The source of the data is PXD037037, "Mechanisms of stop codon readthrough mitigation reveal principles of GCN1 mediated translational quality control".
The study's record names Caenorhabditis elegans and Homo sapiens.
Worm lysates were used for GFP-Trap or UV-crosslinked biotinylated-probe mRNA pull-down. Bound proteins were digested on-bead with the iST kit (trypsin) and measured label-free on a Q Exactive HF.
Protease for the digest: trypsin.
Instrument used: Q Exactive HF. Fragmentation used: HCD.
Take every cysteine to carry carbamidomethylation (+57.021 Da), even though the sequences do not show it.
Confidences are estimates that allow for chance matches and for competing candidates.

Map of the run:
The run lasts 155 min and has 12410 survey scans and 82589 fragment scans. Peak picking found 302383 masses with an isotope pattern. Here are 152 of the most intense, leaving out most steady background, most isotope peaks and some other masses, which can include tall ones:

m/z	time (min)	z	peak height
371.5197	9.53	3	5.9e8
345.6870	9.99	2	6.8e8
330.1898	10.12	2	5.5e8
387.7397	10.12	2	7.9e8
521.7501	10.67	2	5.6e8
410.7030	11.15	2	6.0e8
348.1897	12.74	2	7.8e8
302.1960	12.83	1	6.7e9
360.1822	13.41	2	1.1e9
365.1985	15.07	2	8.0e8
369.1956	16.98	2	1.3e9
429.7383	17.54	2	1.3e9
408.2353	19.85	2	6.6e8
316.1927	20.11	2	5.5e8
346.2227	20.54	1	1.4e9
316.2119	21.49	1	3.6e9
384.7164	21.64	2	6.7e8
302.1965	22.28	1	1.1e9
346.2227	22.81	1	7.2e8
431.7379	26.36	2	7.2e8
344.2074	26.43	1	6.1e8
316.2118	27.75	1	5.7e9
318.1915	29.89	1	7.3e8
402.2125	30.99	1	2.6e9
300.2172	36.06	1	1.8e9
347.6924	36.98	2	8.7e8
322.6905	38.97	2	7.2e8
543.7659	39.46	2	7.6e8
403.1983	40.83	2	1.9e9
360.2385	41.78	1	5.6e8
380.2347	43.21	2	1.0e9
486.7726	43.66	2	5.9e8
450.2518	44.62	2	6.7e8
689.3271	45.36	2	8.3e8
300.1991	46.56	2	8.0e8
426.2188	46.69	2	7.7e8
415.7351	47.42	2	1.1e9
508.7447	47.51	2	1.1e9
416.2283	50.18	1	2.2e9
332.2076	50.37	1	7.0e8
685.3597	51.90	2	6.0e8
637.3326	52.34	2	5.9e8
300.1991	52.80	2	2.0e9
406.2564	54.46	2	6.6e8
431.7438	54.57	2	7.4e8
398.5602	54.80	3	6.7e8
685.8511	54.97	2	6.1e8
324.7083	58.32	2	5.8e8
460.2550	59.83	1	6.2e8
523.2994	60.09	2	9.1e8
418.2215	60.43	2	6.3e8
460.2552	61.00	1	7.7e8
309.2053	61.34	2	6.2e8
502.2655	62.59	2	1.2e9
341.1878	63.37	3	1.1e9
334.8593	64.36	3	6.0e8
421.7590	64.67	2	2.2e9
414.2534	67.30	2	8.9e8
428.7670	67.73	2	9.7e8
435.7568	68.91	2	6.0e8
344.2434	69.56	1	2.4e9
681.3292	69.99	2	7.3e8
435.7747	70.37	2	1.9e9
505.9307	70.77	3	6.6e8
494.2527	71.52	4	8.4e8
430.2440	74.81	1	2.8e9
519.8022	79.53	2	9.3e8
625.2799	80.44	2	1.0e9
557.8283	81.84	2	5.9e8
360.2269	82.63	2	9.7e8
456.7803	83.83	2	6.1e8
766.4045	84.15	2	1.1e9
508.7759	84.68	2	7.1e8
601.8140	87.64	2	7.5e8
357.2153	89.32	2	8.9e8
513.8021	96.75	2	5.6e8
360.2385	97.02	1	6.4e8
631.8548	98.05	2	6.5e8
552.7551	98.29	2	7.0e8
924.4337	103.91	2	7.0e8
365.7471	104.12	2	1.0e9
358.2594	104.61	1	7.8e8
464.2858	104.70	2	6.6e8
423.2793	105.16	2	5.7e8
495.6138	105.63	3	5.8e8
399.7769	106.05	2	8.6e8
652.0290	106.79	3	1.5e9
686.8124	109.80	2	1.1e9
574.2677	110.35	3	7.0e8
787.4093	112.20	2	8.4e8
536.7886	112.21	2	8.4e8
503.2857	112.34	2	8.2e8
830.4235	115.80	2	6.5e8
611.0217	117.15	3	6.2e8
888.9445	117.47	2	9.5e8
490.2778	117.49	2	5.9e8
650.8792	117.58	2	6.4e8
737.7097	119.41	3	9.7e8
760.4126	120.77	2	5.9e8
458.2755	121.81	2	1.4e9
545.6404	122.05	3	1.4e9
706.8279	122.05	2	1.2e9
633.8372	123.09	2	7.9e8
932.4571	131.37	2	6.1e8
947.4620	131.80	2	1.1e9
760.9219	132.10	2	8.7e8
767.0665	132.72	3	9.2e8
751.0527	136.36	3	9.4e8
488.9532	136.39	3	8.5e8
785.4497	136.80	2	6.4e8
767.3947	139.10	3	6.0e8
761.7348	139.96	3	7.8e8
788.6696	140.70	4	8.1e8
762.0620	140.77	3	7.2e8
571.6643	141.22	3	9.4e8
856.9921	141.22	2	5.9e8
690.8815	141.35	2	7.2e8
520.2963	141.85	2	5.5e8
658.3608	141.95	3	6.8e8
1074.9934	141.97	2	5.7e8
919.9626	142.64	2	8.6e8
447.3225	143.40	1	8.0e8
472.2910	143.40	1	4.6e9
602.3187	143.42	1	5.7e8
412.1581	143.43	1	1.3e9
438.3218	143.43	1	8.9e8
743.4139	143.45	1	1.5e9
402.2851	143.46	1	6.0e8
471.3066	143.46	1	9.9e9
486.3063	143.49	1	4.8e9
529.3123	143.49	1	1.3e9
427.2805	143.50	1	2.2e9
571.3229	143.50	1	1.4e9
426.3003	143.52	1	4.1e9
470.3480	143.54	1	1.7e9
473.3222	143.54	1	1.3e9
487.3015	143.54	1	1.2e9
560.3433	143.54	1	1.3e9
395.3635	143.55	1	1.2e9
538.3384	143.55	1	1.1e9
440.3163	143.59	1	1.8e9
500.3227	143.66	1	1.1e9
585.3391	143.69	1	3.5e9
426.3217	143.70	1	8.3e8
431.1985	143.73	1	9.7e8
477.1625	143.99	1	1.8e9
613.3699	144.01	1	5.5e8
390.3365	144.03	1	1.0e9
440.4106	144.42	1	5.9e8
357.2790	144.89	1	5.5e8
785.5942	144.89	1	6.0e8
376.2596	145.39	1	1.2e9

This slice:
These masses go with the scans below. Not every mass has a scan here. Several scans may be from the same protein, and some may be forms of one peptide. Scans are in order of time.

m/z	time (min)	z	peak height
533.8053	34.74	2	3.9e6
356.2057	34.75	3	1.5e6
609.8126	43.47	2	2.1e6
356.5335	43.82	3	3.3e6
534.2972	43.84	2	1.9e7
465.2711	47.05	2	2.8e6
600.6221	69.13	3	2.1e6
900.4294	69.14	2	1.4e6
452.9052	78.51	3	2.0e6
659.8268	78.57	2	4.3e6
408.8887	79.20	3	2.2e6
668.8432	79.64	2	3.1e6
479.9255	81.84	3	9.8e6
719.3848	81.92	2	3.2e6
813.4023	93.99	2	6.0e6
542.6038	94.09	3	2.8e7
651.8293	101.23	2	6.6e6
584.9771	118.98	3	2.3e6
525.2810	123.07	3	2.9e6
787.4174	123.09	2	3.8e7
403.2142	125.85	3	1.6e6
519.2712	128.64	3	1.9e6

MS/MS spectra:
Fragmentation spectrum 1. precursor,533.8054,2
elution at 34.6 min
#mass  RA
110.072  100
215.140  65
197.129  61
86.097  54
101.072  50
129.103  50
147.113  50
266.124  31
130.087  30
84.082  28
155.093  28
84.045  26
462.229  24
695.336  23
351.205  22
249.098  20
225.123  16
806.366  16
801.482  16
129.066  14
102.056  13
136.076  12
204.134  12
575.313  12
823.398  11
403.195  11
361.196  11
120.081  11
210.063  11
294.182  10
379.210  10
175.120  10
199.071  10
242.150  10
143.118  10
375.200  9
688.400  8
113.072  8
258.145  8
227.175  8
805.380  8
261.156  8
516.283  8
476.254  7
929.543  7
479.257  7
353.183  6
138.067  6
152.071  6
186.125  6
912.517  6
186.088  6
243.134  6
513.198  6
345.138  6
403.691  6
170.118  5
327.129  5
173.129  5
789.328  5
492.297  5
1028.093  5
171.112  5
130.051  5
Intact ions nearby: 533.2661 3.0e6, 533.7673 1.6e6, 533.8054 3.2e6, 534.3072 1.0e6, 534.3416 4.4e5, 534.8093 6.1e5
Identified fragments: y1 147.113 | y2 204.134 | y3 261.156 | y4 375.200 | y5 462.229 | y6 575.313 | y7 688.400 | y8 801.482 | y9 929.543 | b2 266.124 | b3 379.210 | b4 492.297 | y1-H2O 129.103 | y1-NH3 130.087 | y2-H2O 186.125 | y9-NH3 912.517 | b2-NH3 249.098 | b3-H2O 361.196 | b5-H2O^2+ 294.182 | imm(Q-NH3) 84.045 | imm(K-NH3) 84.082 | imm(L/I) 86.097 | imm(Q) 101.072 | imm(H) 110.072
Peptide: HQLLLSNGGK, probability 0.99
From: Uncharacterized protein (CELE_W01F3.2, O62390)

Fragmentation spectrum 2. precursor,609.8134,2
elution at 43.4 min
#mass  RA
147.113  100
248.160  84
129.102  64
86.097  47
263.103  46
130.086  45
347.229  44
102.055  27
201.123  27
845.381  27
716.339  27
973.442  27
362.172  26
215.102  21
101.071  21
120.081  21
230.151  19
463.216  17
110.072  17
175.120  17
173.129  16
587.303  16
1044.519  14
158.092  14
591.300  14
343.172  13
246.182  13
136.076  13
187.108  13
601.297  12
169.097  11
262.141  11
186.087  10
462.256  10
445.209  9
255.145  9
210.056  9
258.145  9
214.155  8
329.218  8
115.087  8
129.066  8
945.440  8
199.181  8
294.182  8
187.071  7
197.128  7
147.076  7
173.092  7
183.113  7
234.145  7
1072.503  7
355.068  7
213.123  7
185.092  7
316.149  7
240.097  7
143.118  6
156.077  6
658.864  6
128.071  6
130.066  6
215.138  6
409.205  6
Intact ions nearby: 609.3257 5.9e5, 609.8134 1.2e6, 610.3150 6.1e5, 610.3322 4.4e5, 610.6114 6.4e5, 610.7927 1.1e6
Identified fragments: y1 147.113 | y2 246.182 | b3 343.172 | b5 587.303 | b6 716.339 | b7 845.381 | b8 973.442 | b9 1072.503 | y1-H2O 129.102 | y1-NH3 130.086 | a8 945.440 | a9 1044.519 | precursor-NH3^2+ 601.297 | imm(L/I) 86.097 | imm(Q) 101.071 | imm(E) 102.055
Peptide: RADMLEEQVK, probability 0.99
From: Transmembrane protein 245 (CELE_M01F1.4, Q21453)

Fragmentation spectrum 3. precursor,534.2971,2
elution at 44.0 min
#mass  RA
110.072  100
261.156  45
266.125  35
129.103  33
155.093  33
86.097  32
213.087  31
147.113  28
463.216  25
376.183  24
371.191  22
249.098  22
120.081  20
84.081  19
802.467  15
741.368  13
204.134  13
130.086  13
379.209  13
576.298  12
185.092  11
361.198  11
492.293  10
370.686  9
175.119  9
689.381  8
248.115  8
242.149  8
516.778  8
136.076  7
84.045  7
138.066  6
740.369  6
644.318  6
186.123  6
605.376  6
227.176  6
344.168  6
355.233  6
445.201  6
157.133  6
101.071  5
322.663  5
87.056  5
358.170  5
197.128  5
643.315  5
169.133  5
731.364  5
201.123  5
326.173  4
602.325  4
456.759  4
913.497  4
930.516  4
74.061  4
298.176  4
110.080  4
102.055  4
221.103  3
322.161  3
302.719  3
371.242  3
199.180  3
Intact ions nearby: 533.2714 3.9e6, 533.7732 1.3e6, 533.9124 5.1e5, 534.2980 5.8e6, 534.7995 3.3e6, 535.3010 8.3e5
Against scan 1, the neutral mass is about 0.98 Da heavier. The peaks in common include scan 1's b2, b3, b4, y1, y2 and y3. Moved by the same mass: that scan's y4 to 376.183, y5 to 463.216, y6 to 576.298, y7 to 689.381, y8 to 802.467.
Identified fragments: y1 147.113 | y2 204.134 | y3 261.156 | y4 376.183 | y5 463.216 | y6 576.298 | y7 689.381 | y8 802.467 | b2 266.125 | b3 379.209 | b4 492.293 | b5 605.376 | y1-H2O 129.103 | y1-NH3 130.086 | y2-H2O 186.123 | y4-H2O 358.170 | y5-H2O 445.201 | y9-NH3 913.497 | y9-H2O^2+ 456.759 | b2-H2O 248.115 | b2-NH3 249.098 | b3-H2O 361.198 | int. LL-CO 199.180 | int. LS 201.123 | int. LL 227.176 | int. QL 242.149 | int. QLL 355.233 | imm(Q-NH3) 84.045 | imm(K-NH3) 84.081 | imm(L/I) 86.097 | imm(Q) 101.071 | imm(H) 110.072
Peptide: HQLLLSN(deam)GGK, probability 0.99
From: Uncharacterized protein (CELE_W01F3.2, O62390)

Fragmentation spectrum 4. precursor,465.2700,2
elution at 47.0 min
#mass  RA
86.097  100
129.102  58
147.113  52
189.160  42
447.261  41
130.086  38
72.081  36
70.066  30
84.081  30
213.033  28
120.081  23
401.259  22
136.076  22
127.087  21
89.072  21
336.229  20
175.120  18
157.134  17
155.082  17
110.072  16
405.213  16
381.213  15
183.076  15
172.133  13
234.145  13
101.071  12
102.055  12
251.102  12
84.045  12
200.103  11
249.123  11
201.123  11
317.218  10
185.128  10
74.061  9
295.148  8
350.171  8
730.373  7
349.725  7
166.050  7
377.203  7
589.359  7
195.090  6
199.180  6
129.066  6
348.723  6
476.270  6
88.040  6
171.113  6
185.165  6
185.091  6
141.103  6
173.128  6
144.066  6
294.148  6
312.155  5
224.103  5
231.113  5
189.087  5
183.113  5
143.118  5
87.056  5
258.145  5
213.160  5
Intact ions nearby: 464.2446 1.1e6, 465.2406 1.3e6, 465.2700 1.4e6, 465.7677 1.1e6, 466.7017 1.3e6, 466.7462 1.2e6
Identified fragments: y1 147.113 | y3 377.203 | y4 476.270 | y5 589.359 | b2 155.082 | y1-H2O 129.102 | y1-NH3 130.086 | y2-H2O 258.145 | b3-H2O 224.103 | a2 127.087 | imm(P) 70.066 | imm(V) 72.081 | imm(T) 74.061 | imm(E-H2O) 84.045 | imm(K-NH3) 84.081 | imm(L/I) 86.097 | imm(E) 102.055
Peptide: GPSVIVTEK, probability 0.99
From: LONg (lon-2, Q18530)

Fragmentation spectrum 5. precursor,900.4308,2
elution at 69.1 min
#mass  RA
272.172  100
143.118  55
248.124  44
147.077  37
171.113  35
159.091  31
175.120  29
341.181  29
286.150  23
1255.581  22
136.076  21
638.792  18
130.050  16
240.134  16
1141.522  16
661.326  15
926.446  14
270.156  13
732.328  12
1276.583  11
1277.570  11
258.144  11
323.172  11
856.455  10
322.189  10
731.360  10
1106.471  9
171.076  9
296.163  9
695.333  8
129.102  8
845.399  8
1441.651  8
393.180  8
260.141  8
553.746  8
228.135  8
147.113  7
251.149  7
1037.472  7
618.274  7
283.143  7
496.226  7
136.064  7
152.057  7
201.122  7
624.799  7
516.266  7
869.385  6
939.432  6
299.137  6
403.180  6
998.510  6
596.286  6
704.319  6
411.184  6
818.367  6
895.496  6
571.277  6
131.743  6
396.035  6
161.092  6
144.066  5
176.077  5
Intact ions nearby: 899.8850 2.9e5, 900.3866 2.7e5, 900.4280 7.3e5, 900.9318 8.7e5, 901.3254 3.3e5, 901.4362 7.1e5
Identified fragments: y1 147.077 | y2 248.124 | y3 411.184 | y5 661.326 | y8 926.446 | y10 1141.522 | y10^2+ 571.277 | y11 1255.581 | y12 1441.651 | b2 171.113 | b3 258.144 | b12 1276.583 | b12^2+ 638.792 | b13^2+ 695.333 | y1-NH3 130.050 | y3-H2O 393.180 | y9-NH3 1037.472 | b3-H2O 240.134 | b4-H2O 341.181 | a2 143.118 | int. IS 201.122 | int. HI 251.149 | int. AHI 322.189 | int. GHAH 403.180 | imm(Y) 136.076 | imm(W) 159.091
Peptide: GISTWNSQGHAHIYTQ, probability 0.99
From: Uncharacterized protein (CELE_W01F3.2, O62390)

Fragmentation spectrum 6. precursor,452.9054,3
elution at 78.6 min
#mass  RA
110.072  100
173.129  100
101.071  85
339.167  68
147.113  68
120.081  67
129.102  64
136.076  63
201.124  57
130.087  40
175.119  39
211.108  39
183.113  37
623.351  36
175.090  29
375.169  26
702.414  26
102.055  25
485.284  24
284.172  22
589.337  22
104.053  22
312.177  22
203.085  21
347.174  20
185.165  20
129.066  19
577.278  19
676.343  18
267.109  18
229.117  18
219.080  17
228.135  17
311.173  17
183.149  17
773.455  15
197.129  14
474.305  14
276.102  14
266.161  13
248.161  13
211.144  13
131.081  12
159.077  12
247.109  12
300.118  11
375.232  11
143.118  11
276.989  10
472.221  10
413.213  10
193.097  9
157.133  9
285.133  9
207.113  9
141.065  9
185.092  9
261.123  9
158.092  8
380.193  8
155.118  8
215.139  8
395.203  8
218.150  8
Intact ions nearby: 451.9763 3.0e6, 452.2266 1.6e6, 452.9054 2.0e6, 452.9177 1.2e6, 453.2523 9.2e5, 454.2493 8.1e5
Identified fragments: y1 147.113 | y2 284.172 | y3 413.213 | y3^2+ 207.113 | y5 623.351 | y5^2+ 312.177 | b2 219.080 | b3 276.102 | b4 375.169 | b5 472.221 | y1-H2O 129.102 | y1-NH3 130.087 | y2-H2O 266.161 | y3-H2O 395.203 | b4-CH4SO 311.173 | a4 347.174 | int. AGV 228.135 | int. IEH 380.193 | imm(E) 102.055 | imm(M) 104.053 | imm(H) 110.072 | imm(Y) 136.076
Peptide: M(ox)AGVPYVPIEHK, probability 0.99
From: Major facilitator superfamily (MFS) profile domain-containing protein (CELE_K11D9.3, G5EEI9)
Likely interfering peptide: MALDVVTR [z=2] - y1 175.119 | b2 203.085 | y3 375.232 | y4 474.305 | y6 702.414 | y7 773.455

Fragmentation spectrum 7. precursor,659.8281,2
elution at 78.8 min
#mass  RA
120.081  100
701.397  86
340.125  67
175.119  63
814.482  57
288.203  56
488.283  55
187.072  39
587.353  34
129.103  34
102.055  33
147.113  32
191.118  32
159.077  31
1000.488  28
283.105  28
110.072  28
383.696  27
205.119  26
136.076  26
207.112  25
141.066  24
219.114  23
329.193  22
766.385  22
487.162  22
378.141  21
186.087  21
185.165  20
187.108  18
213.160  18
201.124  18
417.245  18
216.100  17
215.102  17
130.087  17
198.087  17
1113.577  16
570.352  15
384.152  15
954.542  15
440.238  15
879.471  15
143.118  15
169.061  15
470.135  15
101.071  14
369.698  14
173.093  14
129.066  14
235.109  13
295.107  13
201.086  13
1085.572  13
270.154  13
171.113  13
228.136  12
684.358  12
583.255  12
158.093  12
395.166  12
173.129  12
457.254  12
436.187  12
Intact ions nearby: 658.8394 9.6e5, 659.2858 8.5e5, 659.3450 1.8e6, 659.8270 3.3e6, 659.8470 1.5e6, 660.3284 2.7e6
Identified fragments: y1 175.119 | y2 288.203 | y3 417.245 | y4 488.283 | y5 587.353 | y6 701.397 | y7 814.482 | b2 187.072 | y1-NH3 158.093 | y9-CH4SO 954.542 | b2-H2O 169.061 | b3-H2O 283.105 | b4-H2O 340.125 | b5-H2O 487.162 | a1 102.055 | a2 159.077
Peptide: EGNGM(ox)INVAELR, probability 0.99
From: Myosin-2 essential light chain (mlc-5, Q9XVI9)

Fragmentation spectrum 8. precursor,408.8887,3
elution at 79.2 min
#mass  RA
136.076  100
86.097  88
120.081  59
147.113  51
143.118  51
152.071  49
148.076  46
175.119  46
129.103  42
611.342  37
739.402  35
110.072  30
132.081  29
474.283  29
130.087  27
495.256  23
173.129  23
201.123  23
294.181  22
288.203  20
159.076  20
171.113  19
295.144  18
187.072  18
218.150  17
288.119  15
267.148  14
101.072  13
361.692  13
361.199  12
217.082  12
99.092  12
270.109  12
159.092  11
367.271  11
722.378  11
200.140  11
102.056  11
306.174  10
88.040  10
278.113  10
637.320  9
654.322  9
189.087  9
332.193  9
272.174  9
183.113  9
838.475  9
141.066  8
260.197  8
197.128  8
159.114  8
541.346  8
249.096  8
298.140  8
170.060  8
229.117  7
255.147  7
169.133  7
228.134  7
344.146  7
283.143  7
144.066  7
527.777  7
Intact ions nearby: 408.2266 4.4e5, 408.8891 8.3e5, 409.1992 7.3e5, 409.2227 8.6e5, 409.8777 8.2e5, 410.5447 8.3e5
Identified fragments: y1 175.119 | y2 288.203 | y3 474.283 | y4 611.342 | y4^2+ 306.174 | y5 739.402 | y6 838.475 | y8^2+ 527.777 | b2 171.113 | y5-NH3 722.378 | y5-NH3^2+ 361.692 | a2 143.118 | int. ADT-H2O 270.109 | int. ADT 288.119 | imm(L/I) 86.097 | imm(D) 88.040 | imm(Q) 101.072 | imm(H) 110.072 | imm(W) 159.092
Peptide: VADTVQHWLR, probability 0.99
From: Transmembrane protein 245 (CELE_M01F1.4, Q21453)

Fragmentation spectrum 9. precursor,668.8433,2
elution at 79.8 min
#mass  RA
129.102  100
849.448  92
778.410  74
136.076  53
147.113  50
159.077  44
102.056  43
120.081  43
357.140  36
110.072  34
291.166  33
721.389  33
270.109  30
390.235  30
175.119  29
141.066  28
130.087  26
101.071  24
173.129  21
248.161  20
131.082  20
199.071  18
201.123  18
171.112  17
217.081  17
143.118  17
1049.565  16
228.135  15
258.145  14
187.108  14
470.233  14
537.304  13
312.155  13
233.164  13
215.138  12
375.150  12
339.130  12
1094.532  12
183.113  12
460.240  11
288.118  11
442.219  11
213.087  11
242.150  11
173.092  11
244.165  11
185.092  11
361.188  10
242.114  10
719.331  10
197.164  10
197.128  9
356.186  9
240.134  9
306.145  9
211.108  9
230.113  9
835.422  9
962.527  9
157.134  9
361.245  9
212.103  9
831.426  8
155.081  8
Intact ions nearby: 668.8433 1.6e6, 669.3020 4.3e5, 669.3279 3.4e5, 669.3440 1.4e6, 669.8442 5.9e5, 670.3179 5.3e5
Identified fragments: y1 147.113 | y3 291.166 | y4 390.235 | y5 537.304 | y7 721.389 | y8 778.410 | y9 849.448 | y10 962.527 | y11 1049.565 | b2 159.077 | b3 288.118 | b4 375.150 | y1-H2O 129.102 | y1-NH3 130.087 | b2-H2O 141.066 | b3-H2O 270.109 | b4-H2O 357.140 | a2 131.082 | int. GP 155.081 | int. SI-CO 173.129 | int. SI-H2O 183.113 | int. PS 185.092 | int. ES-H2O 199.071 | int. SI 201.123 | int. ES 217.081 | int. GPS 242.114 | int. IAG 242.150 | imm(E) 102.056 | imm(F) 120.081
Peptide: GTESIAGPSFVGSK, probability 0.99
From: Cleavage stimulation factor (Q18907)

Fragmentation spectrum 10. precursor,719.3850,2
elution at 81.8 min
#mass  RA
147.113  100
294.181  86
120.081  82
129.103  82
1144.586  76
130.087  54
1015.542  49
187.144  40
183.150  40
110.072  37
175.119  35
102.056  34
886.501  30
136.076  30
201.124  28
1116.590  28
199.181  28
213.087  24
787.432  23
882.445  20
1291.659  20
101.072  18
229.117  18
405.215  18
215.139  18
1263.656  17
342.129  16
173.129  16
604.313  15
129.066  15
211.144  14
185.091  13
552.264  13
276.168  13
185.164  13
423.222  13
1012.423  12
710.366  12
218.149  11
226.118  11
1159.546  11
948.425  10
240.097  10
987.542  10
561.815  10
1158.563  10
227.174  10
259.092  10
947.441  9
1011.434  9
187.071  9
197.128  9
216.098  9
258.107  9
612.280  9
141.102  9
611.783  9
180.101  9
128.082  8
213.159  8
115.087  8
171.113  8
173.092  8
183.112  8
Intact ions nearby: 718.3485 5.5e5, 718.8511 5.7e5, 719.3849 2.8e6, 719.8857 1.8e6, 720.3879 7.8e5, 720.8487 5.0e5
Identified fragments: y1 147.113 | y2 294.181 | y3 423.222 | y4 552.264 | y9^2+ 561.815 | b2 201.124 | b7 787.432 | b8 886.501 | b9 1015.542 | b10 1144.586 | b11 1291.659 | y1-H2O 129.103 | y1-NH3 130.087 | y3-H2O 405.215 | b2-H2O 183.112 | a2 173.129 | a9 987.542 | a10 1116.590 | a11 1263.656 | int. LV-CO 185.164 | int. TL-CO 187.144 | int. TL-H2O 197.128 | int. LV 213.159 | int. TL 215.139 | int. VE 229.117 | int. EE 259.092 | imm(E) 102.056 | imm(F) 120.081
Peptide: ISDRTTLVEEFK, probability 0.99
From: Uncharacterized protein (CELE_W01F3.2, O62390)

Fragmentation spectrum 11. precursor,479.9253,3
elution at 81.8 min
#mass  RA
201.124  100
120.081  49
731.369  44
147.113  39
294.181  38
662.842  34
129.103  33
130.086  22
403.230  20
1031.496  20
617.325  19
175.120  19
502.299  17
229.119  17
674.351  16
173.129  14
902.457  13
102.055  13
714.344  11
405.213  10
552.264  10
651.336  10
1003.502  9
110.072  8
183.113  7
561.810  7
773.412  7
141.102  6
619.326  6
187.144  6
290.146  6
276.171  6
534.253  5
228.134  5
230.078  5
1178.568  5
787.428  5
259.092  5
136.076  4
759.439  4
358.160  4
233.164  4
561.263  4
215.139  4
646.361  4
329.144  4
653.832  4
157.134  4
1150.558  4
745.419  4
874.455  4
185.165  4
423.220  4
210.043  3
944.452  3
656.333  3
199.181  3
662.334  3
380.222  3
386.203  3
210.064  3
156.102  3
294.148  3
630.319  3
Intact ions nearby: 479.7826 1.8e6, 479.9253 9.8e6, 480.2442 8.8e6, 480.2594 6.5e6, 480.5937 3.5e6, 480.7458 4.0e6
Same neutral mass as scan 10, in a different charge state and at about the same time. Recurring here: that scan's b2, b7, y1, y2, y3, y4 and y9^2+.
Identified fragments: y1 147.113 | y2 294.181 | y3 423.220 | y4 552.264 | y5 651.336 | y9^2+ 561.810 | y10^2+ 619.326 | y11^2+ 662.842 | b2 201.124 | b6 674.351 | b7 787.428 | y1-H2O 129.103 | y1-NH3 130.086 | y2-H2O 276.171 | y3-H2O 405.213 | y4-H2O 534.253 | y11-H2O^2+ 653.832 | b2-H2O 183.113 | b6-H2O 656.333 | a2 173.129 | a7 759.439 | int. TL-CO 187.144 | int. TL 215.139 | int. VE 229.119 | int. EE 259.092 | int. VEE 358.160 | imm(E) 102.055 | imm(F) 120.081
Peptide: ISDRTTLVEEFK, probability 0.99
From: Uncharacterized protein (CELE_W01F3.2, O62390)

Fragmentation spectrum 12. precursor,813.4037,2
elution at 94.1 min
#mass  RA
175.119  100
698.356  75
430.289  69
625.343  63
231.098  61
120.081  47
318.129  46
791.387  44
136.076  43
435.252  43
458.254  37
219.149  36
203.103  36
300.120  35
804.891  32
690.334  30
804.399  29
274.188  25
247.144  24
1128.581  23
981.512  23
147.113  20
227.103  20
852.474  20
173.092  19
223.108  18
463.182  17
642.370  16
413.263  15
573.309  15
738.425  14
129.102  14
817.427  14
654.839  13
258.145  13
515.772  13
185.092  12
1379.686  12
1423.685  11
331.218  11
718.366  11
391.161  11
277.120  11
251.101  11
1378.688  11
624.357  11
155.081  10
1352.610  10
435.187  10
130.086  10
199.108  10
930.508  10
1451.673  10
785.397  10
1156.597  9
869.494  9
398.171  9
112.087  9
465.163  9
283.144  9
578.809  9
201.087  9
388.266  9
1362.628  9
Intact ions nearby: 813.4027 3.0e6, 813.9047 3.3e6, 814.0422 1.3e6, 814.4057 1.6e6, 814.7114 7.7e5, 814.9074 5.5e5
Identified fragments: y1 175.119 | y2 274.188 | y3 430.289 | y5 642.370 | y7 869.494 | y7^2+ 435.252 | y9^2+ 573.309 | y10^2+ 654.839 | y11^2+ 698.356 | b2 231.098 | b3 318.129 | b11 1352.610 | b12 1451.673 | y3-NH3 413.263 | y5-H2O 624.357 | y5-NH3 625.343 | y6-NH3 738.425 | y7-NH3 852.474 | y8-NH3 981.512 | y9-NH3 1128.581 | y11-NH3 1378.688 | b3-H2O 300.120 | b4-H2O 463.182 | a2 203.103 | a12 1423.685 | precursor-H2O^2+ 804.399 | precursor-NH3^2+ 804.891 | int. SY-CO 223.108 | int. SY 251.101 | int. FE 277.120 | int. FEN 391.161 | int. SYF 398.171 | imm(R-NH3) 112.087 | imm(F) 120.081 | imm(Y) 136.076 | y11-NH3 iso1 1379.686
Peptide: TESYFENLPDRVR, probability 0.99
From: Uncharacterized protein (CELE_W01F3.2, O62390)

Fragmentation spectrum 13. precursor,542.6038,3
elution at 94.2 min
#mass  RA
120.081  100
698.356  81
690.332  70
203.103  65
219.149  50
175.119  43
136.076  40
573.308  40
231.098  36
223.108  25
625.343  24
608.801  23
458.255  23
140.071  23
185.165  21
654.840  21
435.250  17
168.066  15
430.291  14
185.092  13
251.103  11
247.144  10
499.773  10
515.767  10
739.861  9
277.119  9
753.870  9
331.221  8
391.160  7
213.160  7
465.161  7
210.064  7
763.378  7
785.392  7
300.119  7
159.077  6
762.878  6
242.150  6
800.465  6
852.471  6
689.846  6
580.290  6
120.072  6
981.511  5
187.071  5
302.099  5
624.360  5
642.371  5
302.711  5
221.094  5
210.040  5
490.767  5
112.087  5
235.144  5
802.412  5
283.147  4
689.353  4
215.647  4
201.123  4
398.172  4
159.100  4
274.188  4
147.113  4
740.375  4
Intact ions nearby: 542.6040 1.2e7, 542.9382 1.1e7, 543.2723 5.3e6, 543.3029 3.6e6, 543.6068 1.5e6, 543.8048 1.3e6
The same neutral mass as scan 12, at another charge and at about the same time. Recurring here: scan 12's y1, y2, y3, y5, y7^2+, y9^2+, y10^2+ and y11^2+.
Identified fragments: y1 175.119 | y2 274.188 | y3 430.291 | y3^2+ 215.647 | y5 642.371 | y7^2+ 435.250 | y8^2+ 499.773 | y9^2+ 573.308 | y10^2+ 654.840 | y11^2+ 698.356 | y12^2+ 762.878 | b2 231.098 | y5-H2O 624.360 | y5-NH3 625.343 | y7-NH3 852.471 | y8-NH3 981.511 | y8-H2O^2+ 490.767 | y11-H2O^2+ 689.353 | y11-NH3^2+ 689.846 | y12-H2O^2+ 753.870 | b3-H2O 300.119 | a2 203.103 | int. SY-CO 223.108 | int. SY 251.103 | int. FE 277.119 | int. FEN 391.160 | int. SYF 398.172 | imm(R-NH3) 112.087 | imm(F) 120.081 | imm(Y) 136.076 | y12^2+ iso1 763.378
Peptide: TESYFENLPDRVR, probability 0.99
From: Uncharacterized protein (CELE_W01F3.2, O62390)

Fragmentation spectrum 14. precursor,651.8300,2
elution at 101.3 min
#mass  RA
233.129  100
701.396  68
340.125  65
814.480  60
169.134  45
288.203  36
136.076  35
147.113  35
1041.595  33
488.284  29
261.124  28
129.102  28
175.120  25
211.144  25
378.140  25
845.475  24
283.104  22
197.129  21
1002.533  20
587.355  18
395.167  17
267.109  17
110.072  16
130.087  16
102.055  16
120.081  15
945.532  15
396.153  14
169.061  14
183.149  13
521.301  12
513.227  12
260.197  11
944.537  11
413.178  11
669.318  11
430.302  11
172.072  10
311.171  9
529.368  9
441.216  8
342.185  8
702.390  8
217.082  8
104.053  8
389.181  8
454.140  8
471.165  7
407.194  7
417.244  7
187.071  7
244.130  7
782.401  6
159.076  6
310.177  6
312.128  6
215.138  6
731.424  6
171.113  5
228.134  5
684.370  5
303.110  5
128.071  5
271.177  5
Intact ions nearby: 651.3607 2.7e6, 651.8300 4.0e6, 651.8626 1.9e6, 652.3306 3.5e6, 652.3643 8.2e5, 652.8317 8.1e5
Against scan 7, the neutral mass is about 16.00 Da lighter. The peaks in common include that scan's b2, y1, y2, y3, y4, y5, y6 and y7.
Identified fragments: y1 175.120 | y2 288.203 | y3 417.244 | y4 488.284 | y5 587.355 | y6 701.396 | y7 814.480 | y8 945.532 | y9 1002.533 | b2 187.071 | y2-NH3 271.177 | y6-NH3 684.370 | b2-H2O 169.061 | b3-H2O 283.104 | b4-H2O 340.125 | b5-H2O 471.165 | a1 102.055 | a2 159.076 | int. NGM 303.110 | imm(M) 104.053
Peptide: EGNGMINVAELR, probability 0.99
From: Myosin-2 essential light chain (mlc-5, Q9XVI9)

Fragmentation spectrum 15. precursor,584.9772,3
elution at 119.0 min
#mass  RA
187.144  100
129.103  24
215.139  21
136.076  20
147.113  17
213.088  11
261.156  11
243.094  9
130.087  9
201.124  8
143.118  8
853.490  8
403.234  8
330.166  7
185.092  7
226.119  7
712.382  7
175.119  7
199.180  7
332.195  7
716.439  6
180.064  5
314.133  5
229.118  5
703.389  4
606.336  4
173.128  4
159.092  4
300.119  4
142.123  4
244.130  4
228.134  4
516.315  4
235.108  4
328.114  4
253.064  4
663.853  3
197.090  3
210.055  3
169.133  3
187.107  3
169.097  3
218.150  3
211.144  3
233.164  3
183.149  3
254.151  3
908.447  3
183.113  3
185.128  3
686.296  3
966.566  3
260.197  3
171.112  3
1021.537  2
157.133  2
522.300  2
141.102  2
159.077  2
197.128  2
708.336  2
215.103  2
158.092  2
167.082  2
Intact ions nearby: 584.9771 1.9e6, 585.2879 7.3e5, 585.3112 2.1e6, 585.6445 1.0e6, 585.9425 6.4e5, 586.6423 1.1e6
Identified fragments: y1 147.113 | y2 261.156 | y3 332.195 | y4 403.234 | y5 516.315 | y7 716.439 | y8 853.490 | y9 966.566 | y12^2+ 606.336 | y13^2+ 663.853 | y14^2+ 712.382 | b2 215.139 | b3 330.166 | y1-H2O 129.103 | y1-NH3 130.087 | y2-NH3 244.130 | b2-H2O 197.128 | a2 187.144 | int. AL-CO 157.133 | int. SA 159.077 | int. SL-CO 173.128 | int. SL-H2O 183.113 | int. DP-CO 185.092 | int. AL 185.128 | int. SL 201.124 | int. DP 213.088 | int. LD 229.118 | int. PDS 300.119 | int. DPD 328.114
Peptide: TLDPDSSALHSLLAANK, probability 0.99
From: C2H2-type domain-containing protein (CELE_T20F7.1, O02169)

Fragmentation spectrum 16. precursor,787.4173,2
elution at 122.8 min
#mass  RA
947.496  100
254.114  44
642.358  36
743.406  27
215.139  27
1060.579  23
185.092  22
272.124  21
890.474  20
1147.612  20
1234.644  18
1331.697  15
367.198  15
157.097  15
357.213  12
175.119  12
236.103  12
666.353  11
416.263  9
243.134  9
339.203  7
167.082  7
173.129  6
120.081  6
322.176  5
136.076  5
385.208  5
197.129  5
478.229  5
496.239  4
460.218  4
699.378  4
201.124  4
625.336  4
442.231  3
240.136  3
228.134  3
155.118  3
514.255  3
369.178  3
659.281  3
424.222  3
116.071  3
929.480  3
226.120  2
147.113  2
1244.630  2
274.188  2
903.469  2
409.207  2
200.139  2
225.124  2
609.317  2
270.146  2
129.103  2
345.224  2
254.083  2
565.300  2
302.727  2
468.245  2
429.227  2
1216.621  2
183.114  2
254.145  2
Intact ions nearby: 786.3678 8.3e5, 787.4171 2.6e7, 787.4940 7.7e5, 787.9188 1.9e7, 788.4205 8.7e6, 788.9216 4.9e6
Identified fragments: y1 175.119 | y2 274.188 | y3 345.224 | y4 416.263 | y6 642.358 | y7 743.406 | y8 890.474 | y9 947.496 | y10 1060.579 | y11 1147.612 | y12 1234.644 | y13 1331.697 | y13^2+ 666.353 | b2 243.134 | b5 514.255 | y6-NH3 625.336 | y9-H2O 929.480 | y11-H2O^2+ 565.300 | b2-H2O 225.124 | b3-H2O 322.176 | b4-H2O 409.207 | b5-H2O 496.239 | a2 215.139 | int. PS-CO 157.097 | int. PS-H2O 167.082 | int. SI-CO 173.129 | int. SI-H2O 183.114 | int. PS 185.092 | int. SI 201.124 | int. PSS-H2O 254.114 | int. PSS 272.124 | int. PEAA 369.178 | int. LPSS 385.208 | int. PSSIG 442.231 | int. PEAAV 468.245 | imm(F) 120.081
Peptide: ELPSSIGFTPEAAVR, probability 0.99
From: Uncharacterized protein (CELE_W01F3.2, O62390)

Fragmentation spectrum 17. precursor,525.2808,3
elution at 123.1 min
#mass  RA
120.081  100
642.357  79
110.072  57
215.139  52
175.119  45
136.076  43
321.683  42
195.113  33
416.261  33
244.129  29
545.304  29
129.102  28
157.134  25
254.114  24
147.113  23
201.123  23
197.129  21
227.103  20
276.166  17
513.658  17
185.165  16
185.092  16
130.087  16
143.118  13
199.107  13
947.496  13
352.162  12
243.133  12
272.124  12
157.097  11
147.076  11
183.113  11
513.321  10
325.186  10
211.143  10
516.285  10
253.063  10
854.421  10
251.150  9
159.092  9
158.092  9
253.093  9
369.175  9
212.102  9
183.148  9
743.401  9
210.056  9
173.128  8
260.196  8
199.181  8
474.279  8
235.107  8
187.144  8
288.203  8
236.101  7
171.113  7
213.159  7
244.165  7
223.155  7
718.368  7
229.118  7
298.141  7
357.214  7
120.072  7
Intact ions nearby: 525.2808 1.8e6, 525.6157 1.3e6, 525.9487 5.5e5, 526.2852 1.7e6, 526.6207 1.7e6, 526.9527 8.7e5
Same neutral mass as scan 16, in a different charge state and at about the same time. The peaks in common include that scan's b2, y1, y4, y6, y7 and y9.
Identified fragments: y1 175.119 | y4 416.261 | y5 545.304 | y6 642.357 | y6^2+ 321.683 | y7 743.401 | y9 947.496 | b2 243.133 | y1-NH3 158.092 | a2 215.139 | int. PSS-H2O 254.114 | int. PSS 272.124 | int. PEA 298.141 | int. PEAA 369.175 | imm(F) 120.081
Peptide: ELPSSIGFTPEAAVR, probability 0.99
From: Uncharacterized protein (CELE_W01F3.2, O62390)

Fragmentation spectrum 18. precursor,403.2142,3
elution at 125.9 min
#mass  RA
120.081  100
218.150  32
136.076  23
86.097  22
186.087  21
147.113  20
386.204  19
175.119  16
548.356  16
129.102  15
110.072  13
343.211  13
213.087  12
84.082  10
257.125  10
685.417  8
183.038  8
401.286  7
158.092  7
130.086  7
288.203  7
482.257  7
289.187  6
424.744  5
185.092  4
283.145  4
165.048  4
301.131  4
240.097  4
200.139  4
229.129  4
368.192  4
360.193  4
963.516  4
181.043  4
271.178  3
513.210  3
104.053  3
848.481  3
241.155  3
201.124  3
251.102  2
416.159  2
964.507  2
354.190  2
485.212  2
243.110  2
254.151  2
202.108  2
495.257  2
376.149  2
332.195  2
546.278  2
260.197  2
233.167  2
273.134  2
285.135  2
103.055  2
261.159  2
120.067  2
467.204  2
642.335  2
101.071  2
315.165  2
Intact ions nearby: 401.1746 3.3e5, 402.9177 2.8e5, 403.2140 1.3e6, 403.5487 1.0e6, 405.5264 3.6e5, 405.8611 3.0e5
Identified fragments: y1 175.119 | y2 288.203 | y3 401.286 | y4 548.356 | y5 685.417 | y5^2+ 343.211 | y6 848.481 | y6^2+ 424.744 | y7 963.516 | y7^2+ 482.257 | y8^3+ 354.190 | y1-NH3 158.092 | y2-NH3 271.178 | int. PD-CO 185.092 | int. PD 213.087 | int. FL-CO 233.167 | int. FL 261.159 | int. YH-CO 273.134 | int. HF 285.135 | int. YH 301.131 | int. PDY 376.149 | int. DYH 416.159 | int. PDYH 513.210 | imm(L/I) 86.097 | imm(H) 110.072 | imm(F) 120.081 | imm(Y) 136.076
Peptide: FPDYHFLIR, probability 0.99
From: Putative UDP-glucuronosyltransferase ugt-47 (ugt-47, Q21706)

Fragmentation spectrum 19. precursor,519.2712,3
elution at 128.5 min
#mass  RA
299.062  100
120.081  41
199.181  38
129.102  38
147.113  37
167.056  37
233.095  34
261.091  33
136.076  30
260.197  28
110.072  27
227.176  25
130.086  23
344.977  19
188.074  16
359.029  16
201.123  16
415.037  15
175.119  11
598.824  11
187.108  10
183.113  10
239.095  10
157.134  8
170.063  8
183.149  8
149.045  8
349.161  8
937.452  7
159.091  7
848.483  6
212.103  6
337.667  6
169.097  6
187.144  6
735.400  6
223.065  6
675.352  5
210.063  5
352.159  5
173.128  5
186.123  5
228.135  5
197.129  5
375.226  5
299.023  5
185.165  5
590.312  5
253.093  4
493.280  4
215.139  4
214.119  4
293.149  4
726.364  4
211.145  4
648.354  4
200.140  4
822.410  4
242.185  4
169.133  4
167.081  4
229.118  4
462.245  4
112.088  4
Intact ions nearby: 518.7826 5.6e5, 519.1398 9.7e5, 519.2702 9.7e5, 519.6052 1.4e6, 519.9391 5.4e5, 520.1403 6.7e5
Identified fragments: y1 147.113 | y2 260.197 | y3 375.226 | y6 735.400 | y7 848.483 | y8^2+ 493.280 | y10^2+ 598.824 | y11^2+ 648.354 | b2 261.091 | y1-H2O 129.102 | y1-NH3 130.086 | y2-H2O 242.185 | y10-NH3^2+ 590.312 | a2 233.095 | int. PNH 349.161 | int. PNHL 462.245 | int. PNHLNV 675.352 | imm(H) 110.072 | imm(F) 120.081
Peptide: MEVPNHLNVFDLK, probability 0.99
From: Mitochondrial fission factor (mff-1, Q19343)

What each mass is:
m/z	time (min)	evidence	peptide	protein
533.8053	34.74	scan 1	HQLLLSNGGK	Uncharacterized protein (O62390)
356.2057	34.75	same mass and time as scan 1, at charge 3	HQLLLSNGGK	Uncharacterized protein (O62390)
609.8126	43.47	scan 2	RADMLEEQVK	Transmembrane protein 245 (Q21453)
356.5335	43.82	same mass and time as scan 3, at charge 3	HQLLLSN(deam)GGK	Uncharacterized protein (O62390)
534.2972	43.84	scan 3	HQLLLSN(deam)GGK	Uncharacterized protein (O62390)
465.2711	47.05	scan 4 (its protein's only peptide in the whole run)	GPSVIVTEK	lon-2 (rests on one peptide)
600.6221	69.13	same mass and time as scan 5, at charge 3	GISTWNSQGHAHIYTQ	Uncharacterized protein (O62390)
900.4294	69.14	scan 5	GISTWNSQGHAHIYTQ	Uncharacterized protein (O62390)
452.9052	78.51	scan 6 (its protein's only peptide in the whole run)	M(ox)AGVPYVPIEHK	Major facilitator superfamily (MFS) profile domain-containing protein (G5EEI9) (rests on one peptide)
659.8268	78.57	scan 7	EGNGM(ox)INVAELR	mlc-5
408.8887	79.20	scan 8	VADTVQHWLR	Transmembrane protein 245 (Q21453)
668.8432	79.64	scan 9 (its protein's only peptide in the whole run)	GTESIAGPSFVGSK	Cleavage stimulation factor (Q18907) (rests on one peptide)
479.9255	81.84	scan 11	ISDRTTLVEEFK	Uncharacterized protein (O62390)
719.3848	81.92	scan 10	ISDRTTLVEEFK	Uncharacterized protein (O62390)
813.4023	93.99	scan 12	TESYFENLPDRVR	Uncharacterized protein (O62390)
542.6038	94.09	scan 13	TESYFENLPDRVR	Uncharacterized protein (O62390)
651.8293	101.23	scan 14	EGNGMINVAELR	mlc-5
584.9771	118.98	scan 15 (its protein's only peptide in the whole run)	TLDPDSSALHSLLAANK	C2H2-type domain-containing protein (O02169) (rests on one peptide)
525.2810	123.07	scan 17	ELPSSIGFTPEAAVR	Uncharacterized protein (O62390)
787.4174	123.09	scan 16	ELPSSIGFTPEAAVR	Uncharacterized protein (O62390)
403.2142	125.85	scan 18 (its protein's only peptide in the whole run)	FPDYHFLIR	ugt-47 (rests on one peptide)
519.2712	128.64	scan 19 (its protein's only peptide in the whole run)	MEVPNHLNVFDLK	mff-1 (rests on one peptide)

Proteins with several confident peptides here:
- Scans 1, 3, 5, 10, 11, 12, 13, 16 and 17: 5 peptides of Uncharacterized protein (CELE_W01F3.2, O62390). These scans cover residues 151-162, 208-222, 227-236 and 253-281 of its 307 residues.
- Scans 2 and 8: 2 peptides of Transmembrane protein 245 (CELE_M01F1.4, Q21453). These scans cover residues 73-82 and 491-500 of its 808 residues.